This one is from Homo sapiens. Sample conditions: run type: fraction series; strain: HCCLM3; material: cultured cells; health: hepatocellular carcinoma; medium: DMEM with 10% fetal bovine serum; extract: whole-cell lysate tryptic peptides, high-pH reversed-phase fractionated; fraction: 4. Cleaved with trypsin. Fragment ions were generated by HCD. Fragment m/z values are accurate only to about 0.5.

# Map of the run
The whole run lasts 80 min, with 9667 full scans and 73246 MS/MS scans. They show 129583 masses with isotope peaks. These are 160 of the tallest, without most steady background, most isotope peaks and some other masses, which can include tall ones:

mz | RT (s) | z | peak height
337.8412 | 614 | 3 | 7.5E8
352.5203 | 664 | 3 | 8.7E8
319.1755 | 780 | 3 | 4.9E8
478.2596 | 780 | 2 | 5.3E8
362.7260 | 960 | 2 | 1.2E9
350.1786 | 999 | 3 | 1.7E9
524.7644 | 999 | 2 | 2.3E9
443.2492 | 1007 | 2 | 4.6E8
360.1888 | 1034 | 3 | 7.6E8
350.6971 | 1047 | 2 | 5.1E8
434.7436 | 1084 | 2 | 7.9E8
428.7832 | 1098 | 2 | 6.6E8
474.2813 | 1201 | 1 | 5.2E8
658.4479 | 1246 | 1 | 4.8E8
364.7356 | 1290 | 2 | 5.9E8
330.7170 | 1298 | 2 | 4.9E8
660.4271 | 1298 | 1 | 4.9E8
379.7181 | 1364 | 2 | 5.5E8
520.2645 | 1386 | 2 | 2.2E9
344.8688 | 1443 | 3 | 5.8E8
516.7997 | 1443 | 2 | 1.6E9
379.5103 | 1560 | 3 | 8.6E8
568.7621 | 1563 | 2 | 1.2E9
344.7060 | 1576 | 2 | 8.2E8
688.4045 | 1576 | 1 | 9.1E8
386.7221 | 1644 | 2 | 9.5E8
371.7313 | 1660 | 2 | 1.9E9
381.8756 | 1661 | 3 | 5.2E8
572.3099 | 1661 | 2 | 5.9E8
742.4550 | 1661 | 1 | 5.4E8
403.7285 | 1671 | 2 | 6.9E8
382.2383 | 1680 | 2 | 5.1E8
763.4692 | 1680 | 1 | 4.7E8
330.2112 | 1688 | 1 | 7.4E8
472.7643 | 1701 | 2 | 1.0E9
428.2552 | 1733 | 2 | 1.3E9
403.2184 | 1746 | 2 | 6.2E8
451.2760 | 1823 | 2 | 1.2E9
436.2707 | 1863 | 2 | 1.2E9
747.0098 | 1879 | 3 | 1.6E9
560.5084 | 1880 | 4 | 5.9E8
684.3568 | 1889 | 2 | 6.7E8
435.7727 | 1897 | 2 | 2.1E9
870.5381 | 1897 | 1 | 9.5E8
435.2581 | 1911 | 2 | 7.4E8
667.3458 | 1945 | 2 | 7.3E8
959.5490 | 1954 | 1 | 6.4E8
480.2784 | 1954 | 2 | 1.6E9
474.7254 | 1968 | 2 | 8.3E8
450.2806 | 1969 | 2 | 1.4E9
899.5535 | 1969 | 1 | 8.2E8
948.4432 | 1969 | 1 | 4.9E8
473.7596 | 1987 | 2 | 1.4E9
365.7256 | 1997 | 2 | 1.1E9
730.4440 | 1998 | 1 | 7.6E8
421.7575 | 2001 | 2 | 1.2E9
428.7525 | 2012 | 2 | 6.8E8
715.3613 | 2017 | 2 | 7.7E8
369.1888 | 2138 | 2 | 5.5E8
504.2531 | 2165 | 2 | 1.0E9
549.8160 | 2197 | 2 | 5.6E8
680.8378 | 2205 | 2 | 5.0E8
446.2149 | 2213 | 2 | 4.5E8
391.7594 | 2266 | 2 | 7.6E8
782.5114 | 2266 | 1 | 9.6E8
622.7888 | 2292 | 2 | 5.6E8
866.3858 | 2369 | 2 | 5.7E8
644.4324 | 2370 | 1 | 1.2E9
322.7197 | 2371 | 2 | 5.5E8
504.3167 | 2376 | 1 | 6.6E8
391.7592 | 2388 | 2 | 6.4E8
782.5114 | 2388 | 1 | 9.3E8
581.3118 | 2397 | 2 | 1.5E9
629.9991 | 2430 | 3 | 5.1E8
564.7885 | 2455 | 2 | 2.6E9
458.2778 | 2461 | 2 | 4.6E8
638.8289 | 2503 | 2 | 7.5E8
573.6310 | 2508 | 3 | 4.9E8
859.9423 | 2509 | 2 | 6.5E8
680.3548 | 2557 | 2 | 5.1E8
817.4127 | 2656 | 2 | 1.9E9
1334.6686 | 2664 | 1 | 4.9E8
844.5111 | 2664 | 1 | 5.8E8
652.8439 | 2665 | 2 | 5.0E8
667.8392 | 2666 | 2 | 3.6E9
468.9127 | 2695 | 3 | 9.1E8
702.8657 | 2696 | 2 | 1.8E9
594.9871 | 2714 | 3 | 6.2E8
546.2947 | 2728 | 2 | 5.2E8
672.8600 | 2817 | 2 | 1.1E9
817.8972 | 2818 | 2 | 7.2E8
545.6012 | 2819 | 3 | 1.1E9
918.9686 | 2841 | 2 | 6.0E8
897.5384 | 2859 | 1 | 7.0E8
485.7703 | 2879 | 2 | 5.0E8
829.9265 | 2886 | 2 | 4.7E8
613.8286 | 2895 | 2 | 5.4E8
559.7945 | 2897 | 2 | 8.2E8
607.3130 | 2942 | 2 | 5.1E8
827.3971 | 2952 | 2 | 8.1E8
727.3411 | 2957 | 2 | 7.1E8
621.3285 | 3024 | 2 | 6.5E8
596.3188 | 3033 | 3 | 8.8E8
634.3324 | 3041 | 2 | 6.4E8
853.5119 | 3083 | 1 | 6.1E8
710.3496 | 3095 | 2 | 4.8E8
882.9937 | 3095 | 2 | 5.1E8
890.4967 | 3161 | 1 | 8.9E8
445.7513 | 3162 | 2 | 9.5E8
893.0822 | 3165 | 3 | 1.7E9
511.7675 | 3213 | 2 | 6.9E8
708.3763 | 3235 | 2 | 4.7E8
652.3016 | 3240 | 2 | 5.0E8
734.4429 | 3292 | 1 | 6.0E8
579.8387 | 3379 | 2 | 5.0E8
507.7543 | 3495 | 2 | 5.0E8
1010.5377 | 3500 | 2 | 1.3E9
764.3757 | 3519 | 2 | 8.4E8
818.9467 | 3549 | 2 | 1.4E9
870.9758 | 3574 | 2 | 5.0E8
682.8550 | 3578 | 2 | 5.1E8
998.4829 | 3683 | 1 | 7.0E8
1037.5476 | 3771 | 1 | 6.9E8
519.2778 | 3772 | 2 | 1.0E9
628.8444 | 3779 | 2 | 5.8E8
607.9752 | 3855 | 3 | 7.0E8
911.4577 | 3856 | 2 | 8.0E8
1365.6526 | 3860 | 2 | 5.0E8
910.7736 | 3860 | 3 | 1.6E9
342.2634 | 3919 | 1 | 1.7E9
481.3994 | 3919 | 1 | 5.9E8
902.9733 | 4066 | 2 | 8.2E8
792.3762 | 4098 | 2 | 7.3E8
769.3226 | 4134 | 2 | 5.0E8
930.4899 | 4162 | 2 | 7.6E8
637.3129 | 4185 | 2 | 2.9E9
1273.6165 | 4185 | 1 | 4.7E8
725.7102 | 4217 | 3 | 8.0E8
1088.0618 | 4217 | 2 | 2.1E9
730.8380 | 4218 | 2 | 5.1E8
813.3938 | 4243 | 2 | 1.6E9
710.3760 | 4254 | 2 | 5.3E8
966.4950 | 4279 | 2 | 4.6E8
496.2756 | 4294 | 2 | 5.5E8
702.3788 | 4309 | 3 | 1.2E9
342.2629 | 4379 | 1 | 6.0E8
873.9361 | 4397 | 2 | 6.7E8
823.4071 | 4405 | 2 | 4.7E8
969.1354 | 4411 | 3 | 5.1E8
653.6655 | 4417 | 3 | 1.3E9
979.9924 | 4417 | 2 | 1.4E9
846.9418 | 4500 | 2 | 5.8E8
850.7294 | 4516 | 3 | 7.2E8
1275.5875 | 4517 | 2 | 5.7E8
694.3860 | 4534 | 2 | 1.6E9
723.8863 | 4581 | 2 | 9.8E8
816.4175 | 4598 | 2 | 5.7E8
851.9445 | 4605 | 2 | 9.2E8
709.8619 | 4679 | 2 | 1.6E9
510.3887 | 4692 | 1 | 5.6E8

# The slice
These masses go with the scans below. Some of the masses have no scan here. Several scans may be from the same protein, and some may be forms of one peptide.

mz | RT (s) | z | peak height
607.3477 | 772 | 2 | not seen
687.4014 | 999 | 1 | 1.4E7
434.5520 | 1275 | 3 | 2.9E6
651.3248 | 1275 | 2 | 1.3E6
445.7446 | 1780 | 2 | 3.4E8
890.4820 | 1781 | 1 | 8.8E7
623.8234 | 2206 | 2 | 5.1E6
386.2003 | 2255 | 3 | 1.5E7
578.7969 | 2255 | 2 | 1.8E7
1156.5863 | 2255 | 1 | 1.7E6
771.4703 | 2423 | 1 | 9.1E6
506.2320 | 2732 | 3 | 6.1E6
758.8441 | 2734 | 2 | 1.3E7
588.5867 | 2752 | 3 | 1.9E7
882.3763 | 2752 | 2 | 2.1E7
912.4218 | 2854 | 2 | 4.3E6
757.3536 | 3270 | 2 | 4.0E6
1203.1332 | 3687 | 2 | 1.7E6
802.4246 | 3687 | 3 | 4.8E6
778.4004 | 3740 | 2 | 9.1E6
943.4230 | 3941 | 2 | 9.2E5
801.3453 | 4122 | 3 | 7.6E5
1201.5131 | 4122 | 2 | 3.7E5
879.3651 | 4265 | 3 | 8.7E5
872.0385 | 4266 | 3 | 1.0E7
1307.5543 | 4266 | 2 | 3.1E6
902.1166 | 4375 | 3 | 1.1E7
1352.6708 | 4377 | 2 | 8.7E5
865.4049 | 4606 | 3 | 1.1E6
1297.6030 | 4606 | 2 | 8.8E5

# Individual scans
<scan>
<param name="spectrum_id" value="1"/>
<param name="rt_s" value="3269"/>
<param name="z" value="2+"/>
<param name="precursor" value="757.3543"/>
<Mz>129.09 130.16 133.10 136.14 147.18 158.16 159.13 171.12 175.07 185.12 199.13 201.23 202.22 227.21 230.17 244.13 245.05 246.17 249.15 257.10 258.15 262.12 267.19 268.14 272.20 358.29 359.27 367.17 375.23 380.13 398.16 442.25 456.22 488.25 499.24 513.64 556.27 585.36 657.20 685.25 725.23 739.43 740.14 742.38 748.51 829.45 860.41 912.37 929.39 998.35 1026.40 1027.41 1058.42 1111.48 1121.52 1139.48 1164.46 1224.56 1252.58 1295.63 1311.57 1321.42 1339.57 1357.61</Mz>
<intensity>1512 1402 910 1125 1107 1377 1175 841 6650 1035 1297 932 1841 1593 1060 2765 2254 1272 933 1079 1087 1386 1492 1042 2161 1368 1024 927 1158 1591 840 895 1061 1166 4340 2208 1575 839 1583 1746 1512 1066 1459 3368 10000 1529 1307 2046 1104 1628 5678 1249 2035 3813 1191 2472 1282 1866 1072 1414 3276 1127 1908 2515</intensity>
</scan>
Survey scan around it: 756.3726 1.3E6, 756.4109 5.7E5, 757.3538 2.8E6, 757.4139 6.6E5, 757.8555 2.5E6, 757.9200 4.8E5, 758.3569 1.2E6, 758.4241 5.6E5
Peak assignments: -
Best match: unknown

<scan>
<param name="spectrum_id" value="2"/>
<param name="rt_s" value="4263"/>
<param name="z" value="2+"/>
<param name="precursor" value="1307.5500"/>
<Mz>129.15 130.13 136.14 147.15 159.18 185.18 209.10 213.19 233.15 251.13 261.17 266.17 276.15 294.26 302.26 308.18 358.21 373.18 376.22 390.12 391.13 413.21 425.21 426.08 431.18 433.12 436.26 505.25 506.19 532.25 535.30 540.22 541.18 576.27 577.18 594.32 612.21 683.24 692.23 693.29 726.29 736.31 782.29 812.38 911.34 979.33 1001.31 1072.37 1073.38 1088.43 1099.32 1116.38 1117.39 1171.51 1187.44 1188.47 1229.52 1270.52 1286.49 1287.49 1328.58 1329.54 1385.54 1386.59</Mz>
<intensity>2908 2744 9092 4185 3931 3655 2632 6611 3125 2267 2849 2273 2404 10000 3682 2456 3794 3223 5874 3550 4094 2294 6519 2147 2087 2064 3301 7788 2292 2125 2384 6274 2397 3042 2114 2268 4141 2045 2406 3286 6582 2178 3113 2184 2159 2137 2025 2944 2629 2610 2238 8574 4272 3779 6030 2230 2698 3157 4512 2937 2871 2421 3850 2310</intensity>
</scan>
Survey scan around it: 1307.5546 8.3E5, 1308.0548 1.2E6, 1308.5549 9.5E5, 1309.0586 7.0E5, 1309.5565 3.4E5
Peak assignments: 147.15 y1 | 294.26 y2 | 425.21 y3 | 540.22 y4 | 726.29 y5 | 1229.52 y9 | 1328.58 y10 | 213.19 b2 | 376.22 b3 | 505.25 b4 | 576.27 b5 | 736.31 b6 | 979.33 b9 | 1187.44 b11 | 594.32 b11^2 | 1286.49 b12 | 1385.54 b13 | 693.29 b13^2 | 129.15 y1-H2O | 276.15 y2-H2O | 358.21 b3-H2O | 185.18 a2 | 1088.43 a10 | 1099.32 y8-NH3 or b10-NH3 | 1116.38 b10 or y8 | 136.14 imm(Y) | 159.18 imm(W) | 426.08 y3+i | 506.19 b4+i | 541.18 y4+i | 1188.47 b11+i | 1287.49 b12+i | 1329.54 y10+i | 1386.59 b13+i
Best match: DPYEAC(+57.02)DGAHAVVIC(+57.02)TEWDMFK (confident, 99%)
Source protein: UDP-glucose 6-dehydrogenase (UGDH, O60701)

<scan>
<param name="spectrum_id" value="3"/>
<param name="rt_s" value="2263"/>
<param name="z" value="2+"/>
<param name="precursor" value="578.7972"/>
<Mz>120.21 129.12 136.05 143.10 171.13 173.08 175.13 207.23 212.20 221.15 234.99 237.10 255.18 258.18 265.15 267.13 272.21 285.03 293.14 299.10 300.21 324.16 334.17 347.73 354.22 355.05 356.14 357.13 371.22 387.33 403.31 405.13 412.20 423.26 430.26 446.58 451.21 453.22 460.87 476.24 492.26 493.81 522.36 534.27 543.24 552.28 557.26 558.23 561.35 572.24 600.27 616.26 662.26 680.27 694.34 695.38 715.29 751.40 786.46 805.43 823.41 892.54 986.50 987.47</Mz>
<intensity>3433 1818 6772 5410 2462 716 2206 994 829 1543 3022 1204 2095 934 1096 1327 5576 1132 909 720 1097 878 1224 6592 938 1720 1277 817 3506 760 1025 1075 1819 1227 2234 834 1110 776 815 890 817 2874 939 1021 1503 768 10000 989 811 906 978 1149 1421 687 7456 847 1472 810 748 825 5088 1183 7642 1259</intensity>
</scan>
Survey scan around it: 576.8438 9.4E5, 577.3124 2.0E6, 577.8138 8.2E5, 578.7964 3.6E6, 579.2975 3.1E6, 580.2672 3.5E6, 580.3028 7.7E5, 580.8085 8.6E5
Peak assignments: 175.13 y1 | 272.21 y2 | 371.22 y3 | 557.26 y4 | 694.34 y5 | 347.73 y5^2 | 823.41 y6 | 412.20 y6^2 | 986.50 y7 | 493.81 y7^2 | 543.24 y8^2 | 171.13 b2 | 334.17 b3 | 600.27 b5 | 786.46 b6 | 255.18 y2-NH3 | 354.22 y3-NH3 | 805.43 y6-H2O | 143.10 a2 | 572.24 a5 | 136.05 imm(Y) | 558.23 y4+i | 695.38 y5+i | 987.47 y7+i
Best match: AVYEHWVPR (confident, 99%)
Source protein: UDP-glucose 6-dehydrogenase (UGDH, O60701)

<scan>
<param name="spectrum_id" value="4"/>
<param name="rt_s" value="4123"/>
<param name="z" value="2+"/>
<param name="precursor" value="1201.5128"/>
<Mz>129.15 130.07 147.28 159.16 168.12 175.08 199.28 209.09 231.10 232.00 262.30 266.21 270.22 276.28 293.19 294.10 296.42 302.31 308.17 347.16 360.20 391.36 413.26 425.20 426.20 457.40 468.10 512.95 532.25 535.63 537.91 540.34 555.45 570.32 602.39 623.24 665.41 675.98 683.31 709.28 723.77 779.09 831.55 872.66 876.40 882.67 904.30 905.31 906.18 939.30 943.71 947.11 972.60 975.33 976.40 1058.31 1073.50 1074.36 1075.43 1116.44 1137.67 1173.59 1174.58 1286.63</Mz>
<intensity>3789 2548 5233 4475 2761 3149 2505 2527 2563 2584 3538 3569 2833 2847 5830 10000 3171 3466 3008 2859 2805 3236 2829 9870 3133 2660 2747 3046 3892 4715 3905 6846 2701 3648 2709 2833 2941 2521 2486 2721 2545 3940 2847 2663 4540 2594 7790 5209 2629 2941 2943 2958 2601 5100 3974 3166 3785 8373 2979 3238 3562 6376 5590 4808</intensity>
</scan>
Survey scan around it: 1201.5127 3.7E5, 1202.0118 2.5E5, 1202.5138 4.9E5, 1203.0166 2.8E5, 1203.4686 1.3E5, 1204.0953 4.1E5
Relative to scan 2, the neutral mass is about 212.07 Da lighter. Recurring here: that scan's y1, y2, y3 and y4. Moved by the same mass: that scan's b4 to 293.19 (b2 here), b11 to 975.33 (b9 here), b12 to 1074.36 (b10 here), b13 to 1173.59 (b11 here), y10 to 1116.44 (y8 here).
Peak assignments: 147.28 y1 | 294.10 y2 | 425.20 y3 | 540.34 y4 | 1116.44 y8 | 882.67 y15^2 | 293.19 b2 | 904.30 b8 | 975.33 b9 | 1074.36 b10 | 537.91 b10^2 | 1173.59 b11 | 1286.63 b12 | 129.15 y1-H2O | 276.28 y2-H2O | 709.28 y5-NH3 | 939.30 y7-NH3 | 159.16 imm(W) | 426.20 y3+i | 905.31 b8+i | 976.40 b9+i | 1075.43 b10+i | 1174.58 b11+i
Best match: YEAC(+57.02)DGAHAVVIC(+57.02)TEWDMFK (confident, 99%)
Source protein: UDP-glucose 6-dehydrogenase (UGDH, O60701)

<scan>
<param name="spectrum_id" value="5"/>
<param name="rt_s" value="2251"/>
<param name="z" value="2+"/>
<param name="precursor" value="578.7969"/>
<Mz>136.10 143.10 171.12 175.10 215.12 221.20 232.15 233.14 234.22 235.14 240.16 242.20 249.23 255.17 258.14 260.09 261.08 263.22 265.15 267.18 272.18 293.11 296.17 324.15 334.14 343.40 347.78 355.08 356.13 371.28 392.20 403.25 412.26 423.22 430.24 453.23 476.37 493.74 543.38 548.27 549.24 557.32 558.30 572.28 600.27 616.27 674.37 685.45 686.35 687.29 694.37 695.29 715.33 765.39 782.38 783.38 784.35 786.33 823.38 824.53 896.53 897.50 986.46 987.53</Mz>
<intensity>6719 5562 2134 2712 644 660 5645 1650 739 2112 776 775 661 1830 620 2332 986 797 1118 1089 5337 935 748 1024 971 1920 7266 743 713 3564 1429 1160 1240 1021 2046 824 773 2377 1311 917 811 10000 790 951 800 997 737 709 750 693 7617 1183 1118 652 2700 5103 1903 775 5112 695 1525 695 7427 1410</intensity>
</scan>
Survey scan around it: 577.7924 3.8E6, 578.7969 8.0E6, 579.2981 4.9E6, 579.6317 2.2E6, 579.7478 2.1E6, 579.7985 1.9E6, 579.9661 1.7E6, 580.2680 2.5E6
The same precursor as scan 3 and at about the same time. The peaks in common include scan 3's y4, y5, y5^2, y6, y6^2, y7, y7^2 and y8^2.
Peak assignments: 175.10 y1 | 272.18 y2 | 371.28 y3 | 557.32 y4 | 694.37 y5 | 347.78 y5^2 | 823.38 y6 | 412.26 y6^2 | 986.46 y7 | 493.74 y7^2 | 543.38 y8^2 | 171.12 b2 | 334.14 b3 | 600.27 b5 | 786.33 b6 | 255.17 y2-NH3 | 143.10 a2 | 572.28 a5 | 136.10 imm(Y) | 558.30 y4+i | 695.29 y5+i | 824.53 y6+i | 987.53 y7+i
Best match: AVYEHWVPR (confident, 99%)
Source protein: UDP-glucose 6-dehydrogenase (UGDH, O60701)

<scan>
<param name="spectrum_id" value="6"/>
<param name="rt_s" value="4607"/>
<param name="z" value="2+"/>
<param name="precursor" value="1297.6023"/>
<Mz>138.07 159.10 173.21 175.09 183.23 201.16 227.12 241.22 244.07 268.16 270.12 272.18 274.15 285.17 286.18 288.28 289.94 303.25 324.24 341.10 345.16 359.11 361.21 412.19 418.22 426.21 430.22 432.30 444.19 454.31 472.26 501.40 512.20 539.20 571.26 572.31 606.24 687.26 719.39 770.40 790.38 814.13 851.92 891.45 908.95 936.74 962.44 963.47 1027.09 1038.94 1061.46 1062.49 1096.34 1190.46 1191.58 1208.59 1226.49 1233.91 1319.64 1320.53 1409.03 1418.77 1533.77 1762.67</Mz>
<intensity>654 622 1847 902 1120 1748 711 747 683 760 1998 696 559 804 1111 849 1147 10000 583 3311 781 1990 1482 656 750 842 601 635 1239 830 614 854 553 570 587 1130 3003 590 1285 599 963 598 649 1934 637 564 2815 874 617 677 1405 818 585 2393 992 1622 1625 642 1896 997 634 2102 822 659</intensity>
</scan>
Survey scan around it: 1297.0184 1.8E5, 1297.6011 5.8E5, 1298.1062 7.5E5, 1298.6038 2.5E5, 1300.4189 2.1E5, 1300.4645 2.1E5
Peak assignments: 175.09 y1 | 303.25 y2 | 418.22 y3 | 606.24 y5 | 719.39 y6 | 790.38 y7 | 891.45 y8 | 962.44 y9 | 1190.46 y11 | 1319.64 y12 | 1418.77 y13 | 1533.77 y14 | 1762.67 y17 | 201.16 b2 | 288.28 b3 | 359.11 b4 | 472.26 b5 | 285.17 y2-H2O | 286.18 y2-NH3 | 183.23 b2-H2O | 270.12 b3-H2O | 341.10 b4-H2O | 454.31 b5-H2O | 173.21 a2 | 444.19 a5 | 1061.46 b11 or y10 | 963.47 y9+i | 1191.58 y11+i | 1320.53 y12+i
Best match: SISALC(+57.02)EATGADVEEVATAIGMDQR (confident, 99%)
Source protein: UDP-glucose 6-dehydrogenase (UGDH, O60701)

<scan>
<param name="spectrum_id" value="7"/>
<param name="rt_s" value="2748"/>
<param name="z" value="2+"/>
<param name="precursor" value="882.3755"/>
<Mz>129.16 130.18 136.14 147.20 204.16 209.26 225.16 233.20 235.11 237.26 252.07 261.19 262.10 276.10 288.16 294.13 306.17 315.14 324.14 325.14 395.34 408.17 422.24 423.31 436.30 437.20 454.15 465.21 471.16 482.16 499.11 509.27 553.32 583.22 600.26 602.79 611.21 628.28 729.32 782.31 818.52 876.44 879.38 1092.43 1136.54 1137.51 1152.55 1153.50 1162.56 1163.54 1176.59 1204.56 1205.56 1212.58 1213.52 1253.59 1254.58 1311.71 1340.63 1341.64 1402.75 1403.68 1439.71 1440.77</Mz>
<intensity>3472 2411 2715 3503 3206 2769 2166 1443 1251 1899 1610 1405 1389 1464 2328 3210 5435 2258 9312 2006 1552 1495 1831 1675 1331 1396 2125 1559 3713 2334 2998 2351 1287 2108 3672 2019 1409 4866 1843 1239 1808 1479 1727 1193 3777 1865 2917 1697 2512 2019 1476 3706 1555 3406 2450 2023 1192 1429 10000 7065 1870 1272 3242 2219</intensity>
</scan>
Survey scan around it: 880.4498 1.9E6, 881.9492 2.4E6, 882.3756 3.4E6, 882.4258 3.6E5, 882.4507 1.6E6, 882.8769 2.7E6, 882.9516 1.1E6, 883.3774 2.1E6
Peak assignments: 147.20 y1 | 294.13 y2 | 422.24 y4 | 509.27 y5 | 729.32 y7 | 876.44 y8 | 1136.54 y10 | 1402.75 y12 | 499.11 b4 | 628.28 b5 | 1092.43 b9 | 129.16 y1-H2O | 276.10 y2-H2O | 482.16 b4-NH3 | 611.21 b5-NH3 | 471.16 a4 | 600.26 a5 | 136.14 imm(Y) | 1137.51 y10+i | 1403.68 y12+i
Best match: C(+57.02)SNHEPYFGYSGAFK (confident, 99%)
Source protein: Serotransferrin (TF, Q29443, Bos taurus), a common contaminant

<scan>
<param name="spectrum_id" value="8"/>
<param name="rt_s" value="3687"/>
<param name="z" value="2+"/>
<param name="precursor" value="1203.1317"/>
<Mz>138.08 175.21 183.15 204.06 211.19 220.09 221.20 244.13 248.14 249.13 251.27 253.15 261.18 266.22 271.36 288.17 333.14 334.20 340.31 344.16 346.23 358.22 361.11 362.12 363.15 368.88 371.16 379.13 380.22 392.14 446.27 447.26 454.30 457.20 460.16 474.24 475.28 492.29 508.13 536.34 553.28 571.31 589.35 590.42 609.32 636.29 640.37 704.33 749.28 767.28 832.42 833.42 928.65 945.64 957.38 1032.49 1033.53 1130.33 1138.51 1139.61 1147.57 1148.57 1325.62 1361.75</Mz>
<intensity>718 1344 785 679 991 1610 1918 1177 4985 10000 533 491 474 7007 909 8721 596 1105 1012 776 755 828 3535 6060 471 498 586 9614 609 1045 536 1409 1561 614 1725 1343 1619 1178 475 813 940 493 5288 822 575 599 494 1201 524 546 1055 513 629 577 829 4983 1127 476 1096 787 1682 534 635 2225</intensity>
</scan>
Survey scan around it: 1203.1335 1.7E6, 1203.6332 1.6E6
Peak assignments: 175.21 y1 | 288.17 y2 | 460.16 y4 | 704.33 y6 | 832.42 y7 | 1032.49 y9 | 1147.57 y10 | 1361.75 y12 | 957.38 y17^2 | 266.22 b2 | 379.13 b3 | 492.29 b4 | 248.14 b2-H2O | 249.13 b2-NH3 | 361.11 b3-H2O | 362.12 b3-NH3 | 474.24 b4-H2O | 475.28 b4-NH3 | 589.35 y5 or b5 | 363.15 b3-NH3+i | 380.22 b3+i | 833.42 y7+i | 1033.53 y9+i | 1148.57 y10+i
Best match: QHIIPLENVTIDSIKDEGDLR (confident, 99%)
Source protein: Pleckstrin homology domain-containing family F member 2 (PLEKHF2, Q9H8W4)

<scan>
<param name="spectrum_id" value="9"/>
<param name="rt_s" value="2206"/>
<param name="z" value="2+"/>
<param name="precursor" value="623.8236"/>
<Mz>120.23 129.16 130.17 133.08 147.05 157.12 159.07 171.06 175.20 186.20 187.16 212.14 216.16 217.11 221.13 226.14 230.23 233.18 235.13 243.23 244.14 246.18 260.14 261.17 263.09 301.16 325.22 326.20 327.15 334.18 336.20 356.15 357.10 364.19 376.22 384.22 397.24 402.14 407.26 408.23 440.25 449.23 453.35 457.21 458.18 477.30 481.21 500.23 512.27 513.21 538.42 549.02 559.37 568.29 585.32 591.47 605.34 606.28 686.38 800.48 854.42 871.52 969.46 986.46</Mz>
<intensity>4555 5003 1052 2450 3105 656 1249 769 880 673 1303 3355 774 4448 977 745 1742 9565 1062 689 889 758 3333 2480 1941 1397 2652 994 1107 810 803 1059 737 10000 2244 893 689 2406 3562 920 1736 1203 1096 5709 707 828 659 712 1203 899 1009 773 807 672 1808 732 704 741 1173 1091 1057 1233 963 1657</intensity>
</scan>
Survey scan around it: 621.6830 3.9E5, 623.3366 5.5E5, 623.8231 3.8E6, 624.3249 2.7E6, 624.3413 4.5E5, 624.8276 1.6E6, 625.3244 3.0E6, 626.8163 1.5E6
Peak assignments: 133.08 y1 | 246.18 y2 | 457.21 y4 | 585.32 y5 | 686.38 y6 | 800.48 y7 | 871.52 y8 | 986.46 y9 | 261.17 b2 | 376.22 b3 | 440.25 y4-NH3 | 568.29 y5-NH3 | 854.42 y8-NH3 | 969.46 y9-NH3 | 243.23 b2-H2O | 233.18 a2 | 120.23 imm(F) | 458.18 y4+i
Best match: IFDANTKPNLN (confident, 99%)
Source protein: UDP-glucose 6-dehydrogenase (UGDH, O60701)

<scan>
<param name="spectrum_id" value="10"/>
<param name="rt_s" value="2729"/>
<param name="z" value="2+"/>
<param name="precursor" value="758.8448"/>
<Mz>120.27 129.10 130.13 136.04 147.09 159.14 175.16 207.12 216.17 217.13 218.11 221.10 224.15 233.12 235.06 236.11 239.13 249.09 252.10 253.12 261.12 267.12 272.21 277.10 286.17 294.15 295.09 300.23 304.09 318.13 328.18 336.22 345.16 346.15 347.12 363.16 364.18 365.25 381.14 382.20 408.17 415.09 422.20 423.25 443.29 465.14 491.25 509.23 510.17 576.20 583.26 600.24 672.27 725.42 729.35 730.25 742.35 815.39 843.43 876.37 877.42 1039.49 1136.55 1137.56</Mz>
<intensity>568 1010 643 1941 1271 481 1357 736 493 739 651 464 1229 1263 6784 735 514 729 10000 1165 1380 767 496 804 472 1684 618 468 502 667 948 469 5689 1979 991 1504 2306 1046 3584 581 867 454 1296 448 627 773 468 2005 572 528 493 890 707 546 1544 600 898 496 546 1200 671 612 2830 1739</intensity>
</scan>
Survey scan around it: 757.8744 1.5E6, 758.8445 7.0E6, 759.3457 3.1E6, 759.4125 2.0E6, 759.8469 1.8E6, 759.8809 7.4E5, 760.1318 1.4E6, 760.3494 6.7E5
Relative to scan 7, the neutral mass is about 247.06 Da lighter. Shared peaks include scan 7's y1, y2, y4, y5, y7, y8 and y10. Shifted by that mass: that scan's b4 to 252.10 (b2 here), b5 to 381.14 (b3 here).
Peak assignments: 147.09 y1 | 294.15 y2 | 365.25 y3 | 422.20 y4 | 509.23 y5 | 672.27 y6 | 729.35 y7 | 876.37 y8 | 1039.49 y9 | 1136.55 y10 | 252.10 b2 | 381.14 b3 | 129.10 y1-H2O | 277.10 y2-NH3 | 491.25 y5-H2O | 235.06 b2-NH3 | 363.16 b3-H2O | 364.18 b3-NH3 | 224.15 a2 | 136.04 imm(Y) | 382.20 b3+i | 423.25 y4+i | 510.17 y5+i | 730.25 y7+i | 877.42 y8+i | 1137.56 y10+i
Best match: NHEPYFGYSGAFK (confident, 99%)
Source protein: Serotransferrin (TF, Q29443, Bos taurus), a common contaminant

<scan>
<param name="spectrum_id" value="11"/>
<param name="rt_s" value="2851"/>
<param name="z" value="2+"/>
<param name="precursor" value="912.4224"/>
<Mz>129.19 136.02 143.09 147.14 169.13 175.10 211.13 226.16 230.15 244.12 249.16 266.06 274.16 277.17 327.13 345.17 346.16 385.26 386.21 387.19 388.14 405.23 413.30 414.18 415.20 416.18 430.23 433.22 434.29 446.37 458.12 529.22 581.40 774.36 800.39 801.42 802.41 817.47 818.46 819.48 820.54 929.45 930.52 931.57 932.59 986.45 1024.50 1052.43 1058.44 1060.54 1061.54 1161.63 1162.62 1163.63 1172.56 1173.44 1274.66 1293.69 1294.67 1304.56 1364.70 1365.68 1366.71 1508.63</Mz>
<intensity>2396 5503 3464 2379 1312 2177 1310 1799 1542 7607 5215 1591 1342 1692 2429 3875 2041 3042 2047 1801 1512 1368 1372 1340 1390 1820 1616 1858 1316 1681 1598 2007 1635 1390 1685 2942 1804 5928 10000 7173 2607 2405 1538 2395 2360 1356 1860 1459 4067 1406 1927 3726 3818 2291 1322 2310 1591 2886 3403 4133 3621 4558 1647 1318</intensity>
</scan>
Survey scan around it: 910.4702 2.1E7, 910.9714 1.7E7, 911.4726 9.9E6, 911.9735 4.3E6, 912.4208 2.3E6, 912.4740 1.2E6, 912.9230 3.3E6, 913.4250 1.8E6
Peak assignments: 175.10 y1 | 169.13 b2 | 413.30 b4 | 931.57 b8 | 244.12 y2-H2O | 1508.63 y12-NH3 | 385.26 a4
Best match: PAEDMEEEQAFKRSR at M+1 (doubtful, 15%); YLMDEGAHLHIYDPK and a sodium ion in place of a proton (+21.982 Da), position not fixed by the fragments (doubtful, 10%)

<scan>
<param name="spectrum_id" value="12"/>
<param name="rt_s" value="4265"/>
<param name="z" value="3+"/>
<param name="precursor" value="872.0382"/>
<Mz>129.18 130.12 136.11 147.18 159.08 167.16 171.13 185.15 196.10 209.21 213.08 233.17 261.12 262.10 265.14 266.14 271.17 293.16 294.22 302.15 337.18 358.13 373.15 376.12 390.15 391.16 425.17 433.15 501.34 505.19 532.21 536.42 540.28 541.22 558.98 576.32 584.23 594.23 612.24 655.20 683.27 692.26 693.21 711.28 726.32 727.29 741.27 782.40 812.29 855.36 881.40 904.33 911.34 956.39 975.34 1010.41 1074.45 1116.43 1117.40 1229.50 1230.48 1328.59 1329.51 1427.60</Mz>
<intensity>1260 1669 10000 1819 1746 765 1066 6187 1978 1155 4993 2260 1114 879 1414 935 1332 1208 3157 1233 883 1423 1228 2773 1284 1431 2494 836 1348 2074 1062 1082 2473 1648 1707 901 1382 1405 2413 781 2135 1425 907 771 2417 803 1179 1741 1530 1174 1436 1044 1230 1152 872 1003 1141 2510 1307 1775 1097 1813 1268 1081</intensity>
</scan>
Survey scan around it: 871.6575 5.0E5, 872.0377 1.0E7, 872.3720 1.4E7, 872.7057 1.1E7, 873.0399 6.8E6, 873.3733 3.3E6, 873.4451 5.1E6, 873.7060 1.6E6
The same neutral mass as scan 2, at another charge and at about the same time. Shared peaks include scan 2's b11^2, y1, y2, y3, y4, y5, y9 and y10.
Peak assignments: 147.18 y1 | 294.22 y2 | 425.17 y3 | 540.28 y4 | 726.32 y5 | 855.36 y6 | 956.39 y7 | 1229.50 y9 | 1328.59 y10 | 1427.60 y11 | 213.08 b2 | 376.12 b3 | 505.19 b4 | 576.32 b5 | 594.23 b11^2 | 129.18 y1-H2O | 130.12 y1-NH3 | 358.13 b3-H2O | 185.15 a2 | 558.98 b10^2 or y8^2 | 1116.43 y8 or b10 | 136.11 imm(Y) | 159.08 imm(W) | 727.29 y5+i | 1230.48 y9+i | 1329.51 y10+i
Best match: DPYEAC(+57.02)DGAHAVVIC(+57.02)TEWDMFK (confident, 99%)
Source protein: UDP-glucose 6-dehydrogenase (UGDH, O60701)

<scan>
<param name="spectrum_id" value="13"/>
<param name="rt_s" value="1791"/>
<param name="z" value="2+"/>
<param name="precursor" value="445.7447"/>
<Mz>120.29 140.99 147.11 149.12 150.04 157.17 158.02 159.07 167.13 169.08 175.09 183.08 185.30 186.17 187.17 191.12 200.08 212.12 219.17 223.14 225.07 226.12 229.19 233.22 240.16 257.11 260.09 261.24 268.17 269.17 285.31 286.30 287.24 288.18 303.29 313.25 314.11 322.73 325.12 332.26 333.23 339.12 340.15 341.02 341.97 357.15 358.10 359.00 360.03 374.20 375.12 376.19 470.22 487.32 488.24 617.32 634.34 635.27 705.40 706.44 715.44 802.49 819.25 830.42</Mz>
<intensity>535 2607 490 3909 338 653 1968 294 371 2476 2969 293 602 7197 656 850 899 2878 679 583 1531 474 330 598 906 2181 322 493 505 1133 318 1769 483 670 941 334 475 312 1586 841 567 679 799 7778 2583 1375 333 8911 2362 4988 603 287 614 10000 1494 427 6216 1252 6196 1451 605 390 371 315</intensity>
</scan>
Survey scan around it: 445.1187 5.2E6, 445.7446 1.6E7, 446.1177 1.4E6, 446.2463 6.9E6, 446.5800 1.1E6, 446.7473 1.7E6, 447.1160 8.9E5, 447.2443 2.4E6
Peak assignments: 175.09 y1 | 303.29 y2 | 374.20 y3 | 487.32 y4 | 634.34 y5 | 705.40 y6 | 186.17 b2 | 257.11 b3 | 157.17 y1-H2O | 357.15 y3-NH3 | 470.22 y4-NH3 | 617.32 y5-NH3 | 802.49 y7-NH3 | 169.08 b2-NH3 | 240.16 b3-NH3 | 229.19 a3 | 158.02 a2 or y1-NH3 | 358.10 y3-NH3+i | 375.12 y3+i | 488.24 y4+i | 635.27 y5+i | 706.44 y6+i
Best match: ANAFLAQR (confident, 99%)
Source protein: UDP-glucose 6-dehydrogenase (UGDH, O60701)

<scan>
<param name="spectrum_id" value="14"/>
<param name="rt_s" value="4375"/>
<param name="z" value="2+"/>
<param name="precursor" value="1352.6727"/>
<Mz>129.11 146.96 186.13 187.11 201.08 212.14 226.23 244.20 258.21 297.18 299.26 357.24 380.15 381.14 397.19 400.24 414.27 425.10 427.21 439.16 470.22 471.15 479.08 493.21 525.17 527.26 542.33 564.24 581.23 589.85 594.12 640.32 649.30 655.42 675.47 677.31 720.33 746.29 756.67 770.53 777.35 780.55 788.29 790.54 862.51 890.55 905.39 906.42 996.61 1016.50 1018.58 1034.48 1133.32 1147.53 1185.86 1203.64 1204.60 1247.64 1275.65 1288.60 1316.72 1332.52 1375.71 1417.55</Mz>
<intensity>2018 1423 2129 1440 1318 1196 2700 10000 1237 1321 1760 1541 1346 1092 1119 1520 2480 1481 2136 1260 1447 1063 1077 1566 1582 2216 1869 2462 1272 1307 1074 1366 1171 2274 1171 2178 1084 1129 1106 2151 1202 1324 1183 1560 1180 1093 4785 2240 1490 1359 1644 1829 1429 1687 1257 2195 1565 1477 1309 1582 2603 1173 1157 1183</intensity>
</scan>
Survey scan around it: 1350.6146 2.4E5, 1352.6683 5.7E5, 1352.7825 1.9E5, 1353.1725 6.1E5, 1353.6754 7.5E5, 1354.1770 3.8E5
Peak assignments: 244.20 y2 | 357.24 y3 | 414.27 y4 | 542.33 y5 | 655.42 y6 | 770.53 y7 | 996.61 y9 | 1375.71 y12 | 780.55 y14^2 | 746.29 b9 | 1016.50 b13 | 129.11 y1-H2O | 226.23 y2-H2O | 400.24 b5-H2O
Best match: GDSTGEAGAGGGVEPSLEHLLDIQGLPK (confident, 99%)
Source protein: Transmembrane and ubiquitin-like domain-containing protein 2 (TMUB2, Q71RG4)

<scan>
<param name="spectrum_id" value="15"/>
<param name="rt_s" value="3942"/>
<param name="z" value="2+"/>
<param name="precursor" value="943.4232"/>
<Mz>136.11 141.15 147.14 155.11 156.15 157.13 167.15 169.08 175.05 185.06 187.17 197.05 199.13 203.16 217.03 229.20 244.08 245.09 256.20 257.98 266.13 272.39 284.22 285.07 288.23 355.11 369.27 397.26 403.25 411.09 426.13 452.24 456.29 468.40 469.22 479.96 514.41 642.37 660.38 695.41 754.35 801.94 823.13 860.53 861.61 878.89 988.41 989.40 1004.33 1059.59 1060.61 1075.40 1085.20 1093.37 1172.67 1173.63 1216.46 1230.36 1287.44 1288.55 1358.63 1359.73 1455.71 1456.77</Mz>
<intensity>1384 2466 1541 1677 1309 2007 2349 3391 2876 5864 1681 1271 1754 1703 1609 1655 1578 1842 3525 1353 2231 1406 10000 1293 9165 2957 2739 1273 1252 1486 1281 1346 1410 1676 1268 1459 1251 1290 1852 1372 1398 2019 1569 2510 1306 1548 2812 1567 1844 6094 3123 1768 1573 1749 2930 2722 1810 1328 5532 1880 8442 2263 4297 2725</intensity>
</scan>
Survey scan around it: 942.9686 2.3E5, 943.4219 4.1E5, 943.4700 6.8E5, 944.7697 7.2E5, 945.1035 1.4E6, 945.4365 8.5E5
Peak assignments: 147.14 y1 | 284.22 y2 | 823.13 y7 | 1216.46 y10 | 1287.44 y11 | 1358.63 y12 | 245.09 b2 | 266.13 y2-H2O | 403.25 y3-H2O | 411.09 b4-H2O | 217.03 a2 | 642.37 a7 | 136.11 imm(Y) | 1288.55 y11+i | 1359.73 y12+i
Best match: DEPSVAAMVYPFTGDHK with a sodium ion in place of a proton (+21.982 Da) (unlocalised) (fairly confident, 90%)
Source protein: ATP-citrate synthase (ACLY, P53396)

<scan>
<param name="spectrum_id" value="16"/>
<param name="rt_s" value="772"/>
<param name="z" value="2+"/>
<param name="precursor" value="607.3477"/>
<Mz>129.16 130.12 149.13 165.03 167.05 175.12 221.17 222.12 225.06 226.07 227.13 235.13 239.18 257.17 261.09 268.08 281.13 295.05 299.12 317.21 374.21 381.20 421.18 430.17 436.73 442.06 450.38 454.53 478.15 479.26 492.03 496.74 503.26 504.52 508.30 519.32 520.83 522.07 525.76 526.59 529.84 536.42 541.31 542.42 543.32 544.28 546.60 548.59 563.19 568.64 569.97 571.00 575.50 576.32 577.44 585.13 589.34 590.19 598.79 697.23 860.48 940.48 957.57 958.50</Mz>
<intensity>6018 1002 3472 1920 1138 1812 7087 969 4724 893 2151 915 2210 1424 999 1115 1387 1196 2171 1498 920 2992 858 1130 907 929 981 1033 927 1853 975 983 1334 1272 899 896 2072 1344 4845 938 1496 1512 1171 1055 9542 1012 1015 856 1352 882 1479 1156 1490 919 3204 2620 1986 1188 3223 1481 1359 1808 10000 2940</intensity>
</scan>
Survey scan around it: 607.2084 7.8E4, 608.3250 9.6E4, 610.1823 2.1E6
Peak assignments: 261.09 y2 | 577.44 y5 | 860.48 y8 | 957.57 y9 | 479.26 y9^2 | 543.32 y10^2 | 257.17 b2 | 129.16 y1-H2O | 940.48 y9-NH3 | 239.18 b2-H2O | 598.79 precursor-H2O^2 | 958.50 y9+i
Best match: KKPGLLN(+0.98)SNNK (doubtful, 35%); KKPGLLNSNN(+0.98)K (doubtful, 15%)
Source protein: Isoform 23 of MYND-type zinc finger-containing chromatin reader ZMYND8 (ZMYND8, Q9ULU4-23) (or a close relative), if the peptide is right

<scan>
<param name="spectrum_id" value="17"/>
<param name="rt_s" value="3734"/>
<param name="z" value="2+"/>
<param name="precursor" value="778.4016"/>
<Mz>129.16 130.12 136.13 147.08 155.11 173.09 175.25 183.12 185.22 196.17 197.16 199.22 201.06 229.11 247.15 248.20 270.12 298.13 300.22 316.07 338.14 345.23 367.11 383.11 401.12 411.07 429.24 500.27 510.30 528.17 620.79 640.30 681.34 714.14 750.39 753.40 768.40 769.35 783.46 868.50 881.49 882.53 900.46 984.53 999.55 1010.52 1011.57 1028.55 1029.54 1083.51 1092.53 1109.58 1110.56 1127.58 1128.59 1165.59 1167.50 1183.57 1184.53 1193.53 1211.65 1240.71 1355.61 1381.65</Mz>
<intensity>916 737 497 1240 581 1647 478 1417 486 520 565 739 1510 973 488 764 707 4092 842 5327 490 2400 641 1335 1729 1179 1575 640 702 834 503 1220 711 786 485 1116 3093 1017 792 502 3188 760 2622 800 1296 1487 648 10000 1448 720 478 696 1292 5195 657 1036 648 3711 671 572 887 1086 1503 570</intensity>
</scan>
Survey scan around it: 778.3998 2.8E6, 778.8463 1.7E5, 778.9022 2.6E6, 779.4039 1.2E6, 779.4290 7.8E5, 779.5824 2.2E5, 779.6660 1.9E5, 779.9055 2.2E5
Peak assignments: -
Best match: not identified

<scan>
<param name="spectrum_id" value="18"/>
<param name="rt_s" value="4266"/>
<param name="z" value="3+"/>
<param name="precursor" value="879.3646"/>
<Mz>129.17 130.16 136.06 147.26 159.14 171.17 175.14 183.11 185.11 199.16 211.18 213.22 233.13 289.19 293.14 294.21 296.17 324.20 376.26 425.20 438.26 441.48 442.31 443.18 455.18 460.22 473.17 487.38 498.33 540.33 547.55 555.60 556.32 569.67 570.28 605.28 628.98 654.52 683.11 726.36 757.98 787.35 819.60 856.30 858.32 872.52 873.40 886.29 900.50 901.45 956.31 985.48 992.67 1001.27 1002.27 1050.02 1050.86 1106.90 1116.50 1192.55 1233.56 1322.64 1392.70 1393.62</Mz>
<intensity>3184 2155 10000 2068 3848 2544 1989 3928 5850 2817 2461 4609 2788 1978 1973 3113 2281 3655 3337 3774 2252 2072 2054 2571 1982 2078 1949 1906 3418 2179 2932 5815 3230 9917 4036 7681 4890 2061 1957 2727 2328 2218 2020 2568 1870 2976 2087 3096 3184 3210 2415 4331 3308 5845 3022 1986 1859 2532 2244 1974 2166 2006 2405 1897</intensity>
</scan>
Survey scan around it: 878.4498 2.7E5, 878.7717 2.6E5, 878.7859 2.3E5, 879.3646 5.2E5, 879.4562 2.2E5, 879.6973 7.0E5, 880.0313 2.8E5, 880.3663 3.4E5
Compared with scan 12, this peptide measures about 21.98 Da heavier. Shared peaks include scan 12's b3, y1, y2, y3, y4 and y5. Moved by the same mass, divided by the ion's charge: scan 12's b11^2 to 605.28.
Peak assignments: 147.26 y1 | 294.21 y2 | 425.20 y3 | 540.33 y4 | 726.36 y5 | 1116.50 y8 | 376.26 b3 | 1001.27 b9 | 605.28 b11^2 | 1106.90 b19^2 | 129.17 y1-H2O | 185.11 a2 | 213.22 b2 or y3^2 | 569.67 b10^2 or y14^3 | 956.31 y7 or b17^2 | 136.06 imm(Y) | 159.14 imm(W) | 1002.27 b9+i
Best match: DPYEAC(+57.02)DGAHAVVIC(+57.02)TEWDMFK with a sodium ion in place of a proton (+21.982 Da) (unlocalised) (fairly confident, 90%)
Source protein: UDP-glucose 6-dehydrogenase (UGDH, O60701)

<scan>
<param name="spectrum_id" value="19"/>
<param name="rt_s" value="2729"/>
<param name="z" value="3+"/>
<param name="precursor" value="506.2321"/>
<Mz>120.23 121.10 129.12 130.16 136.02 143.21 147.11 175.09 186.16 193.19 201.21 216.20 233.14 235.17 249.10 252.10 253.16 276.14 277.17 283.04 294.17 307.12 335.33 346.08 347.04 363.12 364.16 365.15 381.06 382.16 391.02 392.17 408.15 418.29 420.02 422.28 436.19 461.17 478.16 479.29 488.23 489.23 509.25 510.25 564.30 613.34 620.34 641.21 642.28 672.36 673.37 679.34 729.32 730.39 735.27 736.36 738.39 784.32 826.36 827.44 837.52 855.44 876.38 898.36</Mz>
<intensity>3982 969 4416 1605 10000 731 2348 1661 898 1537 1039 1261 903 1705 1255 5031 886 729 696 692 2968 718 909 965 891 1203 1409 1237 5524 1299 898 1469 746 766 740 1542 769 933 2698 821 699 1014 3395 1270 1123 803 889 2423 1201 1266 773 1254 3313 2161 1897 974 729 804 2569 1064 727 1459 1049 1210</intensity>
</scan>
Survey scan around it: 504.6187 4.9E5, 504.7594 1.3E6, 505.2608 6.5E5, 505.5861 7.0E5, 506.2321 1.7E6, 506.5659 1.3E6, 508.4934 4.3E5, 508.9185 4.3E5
The same neutral mass as scan 10, at another charge and at about the same time. The peaks in common include that scan's b3, y1, y2, y4, y5, y6, y7 and y8.
Peak assignments: 147.11 y1 | 294.17 y2 | 422.28 y4 | 509.25 y5 | 672.36 y6 | 729.32 y7 | 876.38 y8 | 252.10 b2 | 381.06 b3 | 478.16 b4 | 641.21 b5 | 129.12 y1-H2O | 276.14 y2-H2O | 363.12 b3-H2O | 364.16 b3-NH3 | 461.17 b4-NH3 | 120.23 imm(F) | 136.02 imm(Y) | 382.16 b3+i | 479.29 b4+i | 510.25 y5+i | 642.28 b5+i
Best match: NHEPYFGYSGAFK (confident, 99%)
Source protein: Serotransferrin (TF, Q29443, Bos taurus), a common contaminant

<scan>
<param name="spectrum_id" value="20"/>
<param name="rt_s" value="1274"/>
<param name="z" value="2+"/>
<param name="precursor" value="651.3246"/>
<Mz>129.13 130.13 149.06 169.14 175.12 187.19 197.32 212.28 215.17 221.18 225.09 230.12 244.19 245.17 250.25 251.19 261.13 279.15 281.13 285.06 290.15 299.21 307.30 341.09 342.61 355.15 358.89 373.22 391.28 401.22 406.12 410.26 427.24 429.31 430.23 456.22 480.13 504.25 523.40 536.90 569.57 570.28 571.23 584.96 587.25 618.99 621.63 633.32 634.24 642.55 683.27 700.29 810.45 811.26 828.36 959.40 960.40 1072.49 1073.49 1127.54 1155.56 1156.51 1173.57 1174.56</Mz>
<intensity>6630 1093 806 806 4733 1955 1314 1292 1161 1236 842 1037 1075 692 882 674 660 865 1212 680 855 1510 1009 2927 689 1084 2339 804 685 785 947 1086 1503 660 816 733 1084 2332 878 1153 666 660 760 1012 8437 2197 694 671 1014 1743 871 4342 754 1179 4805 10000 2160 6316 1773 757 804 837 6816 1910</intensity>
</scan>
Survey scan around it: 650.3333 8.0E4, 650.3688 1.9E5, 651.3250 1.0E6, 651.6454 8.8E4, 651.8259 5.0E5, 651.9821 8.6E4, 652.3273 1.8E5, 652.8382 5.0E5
Peak assignments: 175.12 y1 | 290.15 y2 | 427.24 y3 | 587.25 y4 | 700.29 y5 | 828.36 y6 | 959.40 y7 | 480.13 y7^2 | 1072.49 y8 | 536.90 y8^2 | 1173.57 y9 | 230.12 b2 | 1127.54 b9 | 410.26 y3-NH3 | 570.28 y4-NH3 | 683.27 y5-NH3 | 810.45 y6-H2O | 1155.56 y9-H2O | 1156.51 y9-NH3 | 212.28 b2-H2O | 456.22 b4-H2O | 642.55 precursor-H2O^2 | 960.40 y7+i | 1073.49 y8+i | 1174.56 y9+i
Best match: KTIMQLC(+57.02)HDR (confident, 99%)
Source protein: DNA-directed RNA polymerases I, II, and III subunit RPABC1 (POLR2E, P19388)

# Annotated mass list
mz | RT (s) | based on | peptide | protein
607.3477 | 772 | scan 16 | KKPGLLN(+0.98)SNNK (only a guess) | ZMYND8 (or a close relative), if the peptide is right
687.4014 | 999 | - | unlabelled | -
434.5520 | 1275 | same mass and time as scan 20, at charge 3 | KTIMQLC(+57.02)HDR | POLR2E
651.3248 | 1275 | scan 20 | KTIMQLC(+57.02)HDR | POLR2E
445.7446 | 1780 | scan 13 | ANAFLAQR | UGDH
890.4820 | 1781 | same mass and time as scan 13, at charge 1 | ANAFLAQR | UGDH
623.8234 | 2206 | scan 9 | IFDANTKPNLN | UGDH
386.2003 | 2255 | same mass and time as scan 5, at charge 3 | AVYEHWVPR | UGDH
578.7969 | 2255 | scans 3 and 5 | AVYEHWVPR | UGDH
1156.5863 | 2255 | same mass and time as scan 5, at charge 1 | AVYEHWVPR | UGDH
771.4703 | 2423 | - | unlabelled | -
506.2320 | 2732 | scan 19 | NHEPYFGYSGAFK | TF of Bos taurus, a contaminant
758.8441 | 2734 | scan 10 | NHEPYFGYSGAFK | TF of Bos taurus, a contaminant
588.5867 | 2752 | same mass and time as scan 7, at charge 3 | C(+57.02)SNHEPYFGYSGAFK | TF of Bos taurus, a contaminant
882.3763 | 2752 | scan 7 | C(+57.02)SNHEPYFGYSGAFK | TF of Bos taurus, a contaminant
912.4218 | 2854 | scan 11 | PAEDMEEEQAFKRSR at M+1 (only a guess) | -
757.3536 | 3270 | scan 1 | unlabelled | -
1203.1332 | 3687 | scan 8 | QHIIPLENVTIDSIKDEGDLR | PLEKHF2
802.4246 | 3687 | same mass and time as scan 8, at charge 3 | QHIIPLENVTIDSIKDEGDLR | PLEKHF2
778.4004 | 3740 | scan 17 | unlabelled | -
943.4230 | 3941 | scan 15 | DEPSVAAMVYPFTGDHK with a sodium ion in place of a proton (+21.982 Da); the site is not settled | ACLY
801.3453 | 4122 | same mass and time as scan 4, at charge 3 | YEAC(+57.02)DGAHAVVIC(+57.02)TEWDMFK | UGDH
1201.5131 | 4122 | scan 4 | YEAC(+57.02)DGAHAVVIC(+57.02)TEWDMFK | UGDH
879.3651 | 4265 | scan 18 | DPYEAC(+57.02)DGAHAVVIC(+57.02)TEWDMFK with a sodium ion in place of a proton (+21.982 Da) (unlocalised) | UGDH
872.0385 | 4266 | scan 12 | DPYEAC(+57.02)DGAHAVVIC(+57.02)TEWDMFK | UGDH
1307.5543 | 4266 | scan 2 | DPYEAC(+57.02)DGAHAVVIC(+57.02)TEWDMFK | UGDH
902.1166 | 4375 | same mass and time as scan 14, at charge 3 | GDSTGEAGAGGGVEPSLEHLLDIQGLPK | TMUB2
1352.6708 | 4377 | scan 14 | GDSTGEAGAGGGVEPSLEHLLDIQGLPK | TMUB2
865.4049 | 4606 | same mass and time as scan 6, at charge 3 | SISALC(+57.02)EATGADVEEVATAIGMDQR | UGDH
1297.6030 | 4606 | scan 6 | SISALC(+57.02)EATGADVEEVATAIGMDQR | UGDH

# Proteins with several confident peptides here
- Scans 2, 3, 4, 5, 6, 9, 12, 13 and 18: 6 peptides of UDP-glucose 6-dehydrogenase (UGDH, O60701). These scans cover residues 143-153, 197-205, 223-230, 236-260 and 400-421 of its 494 residues.
- Scans 7, 10 and 19: 2 peptides of Serotransferrin (TF, Q29443, Bos taurus), a common contaminant. These scans cover residues 202-216 of its 704 residues.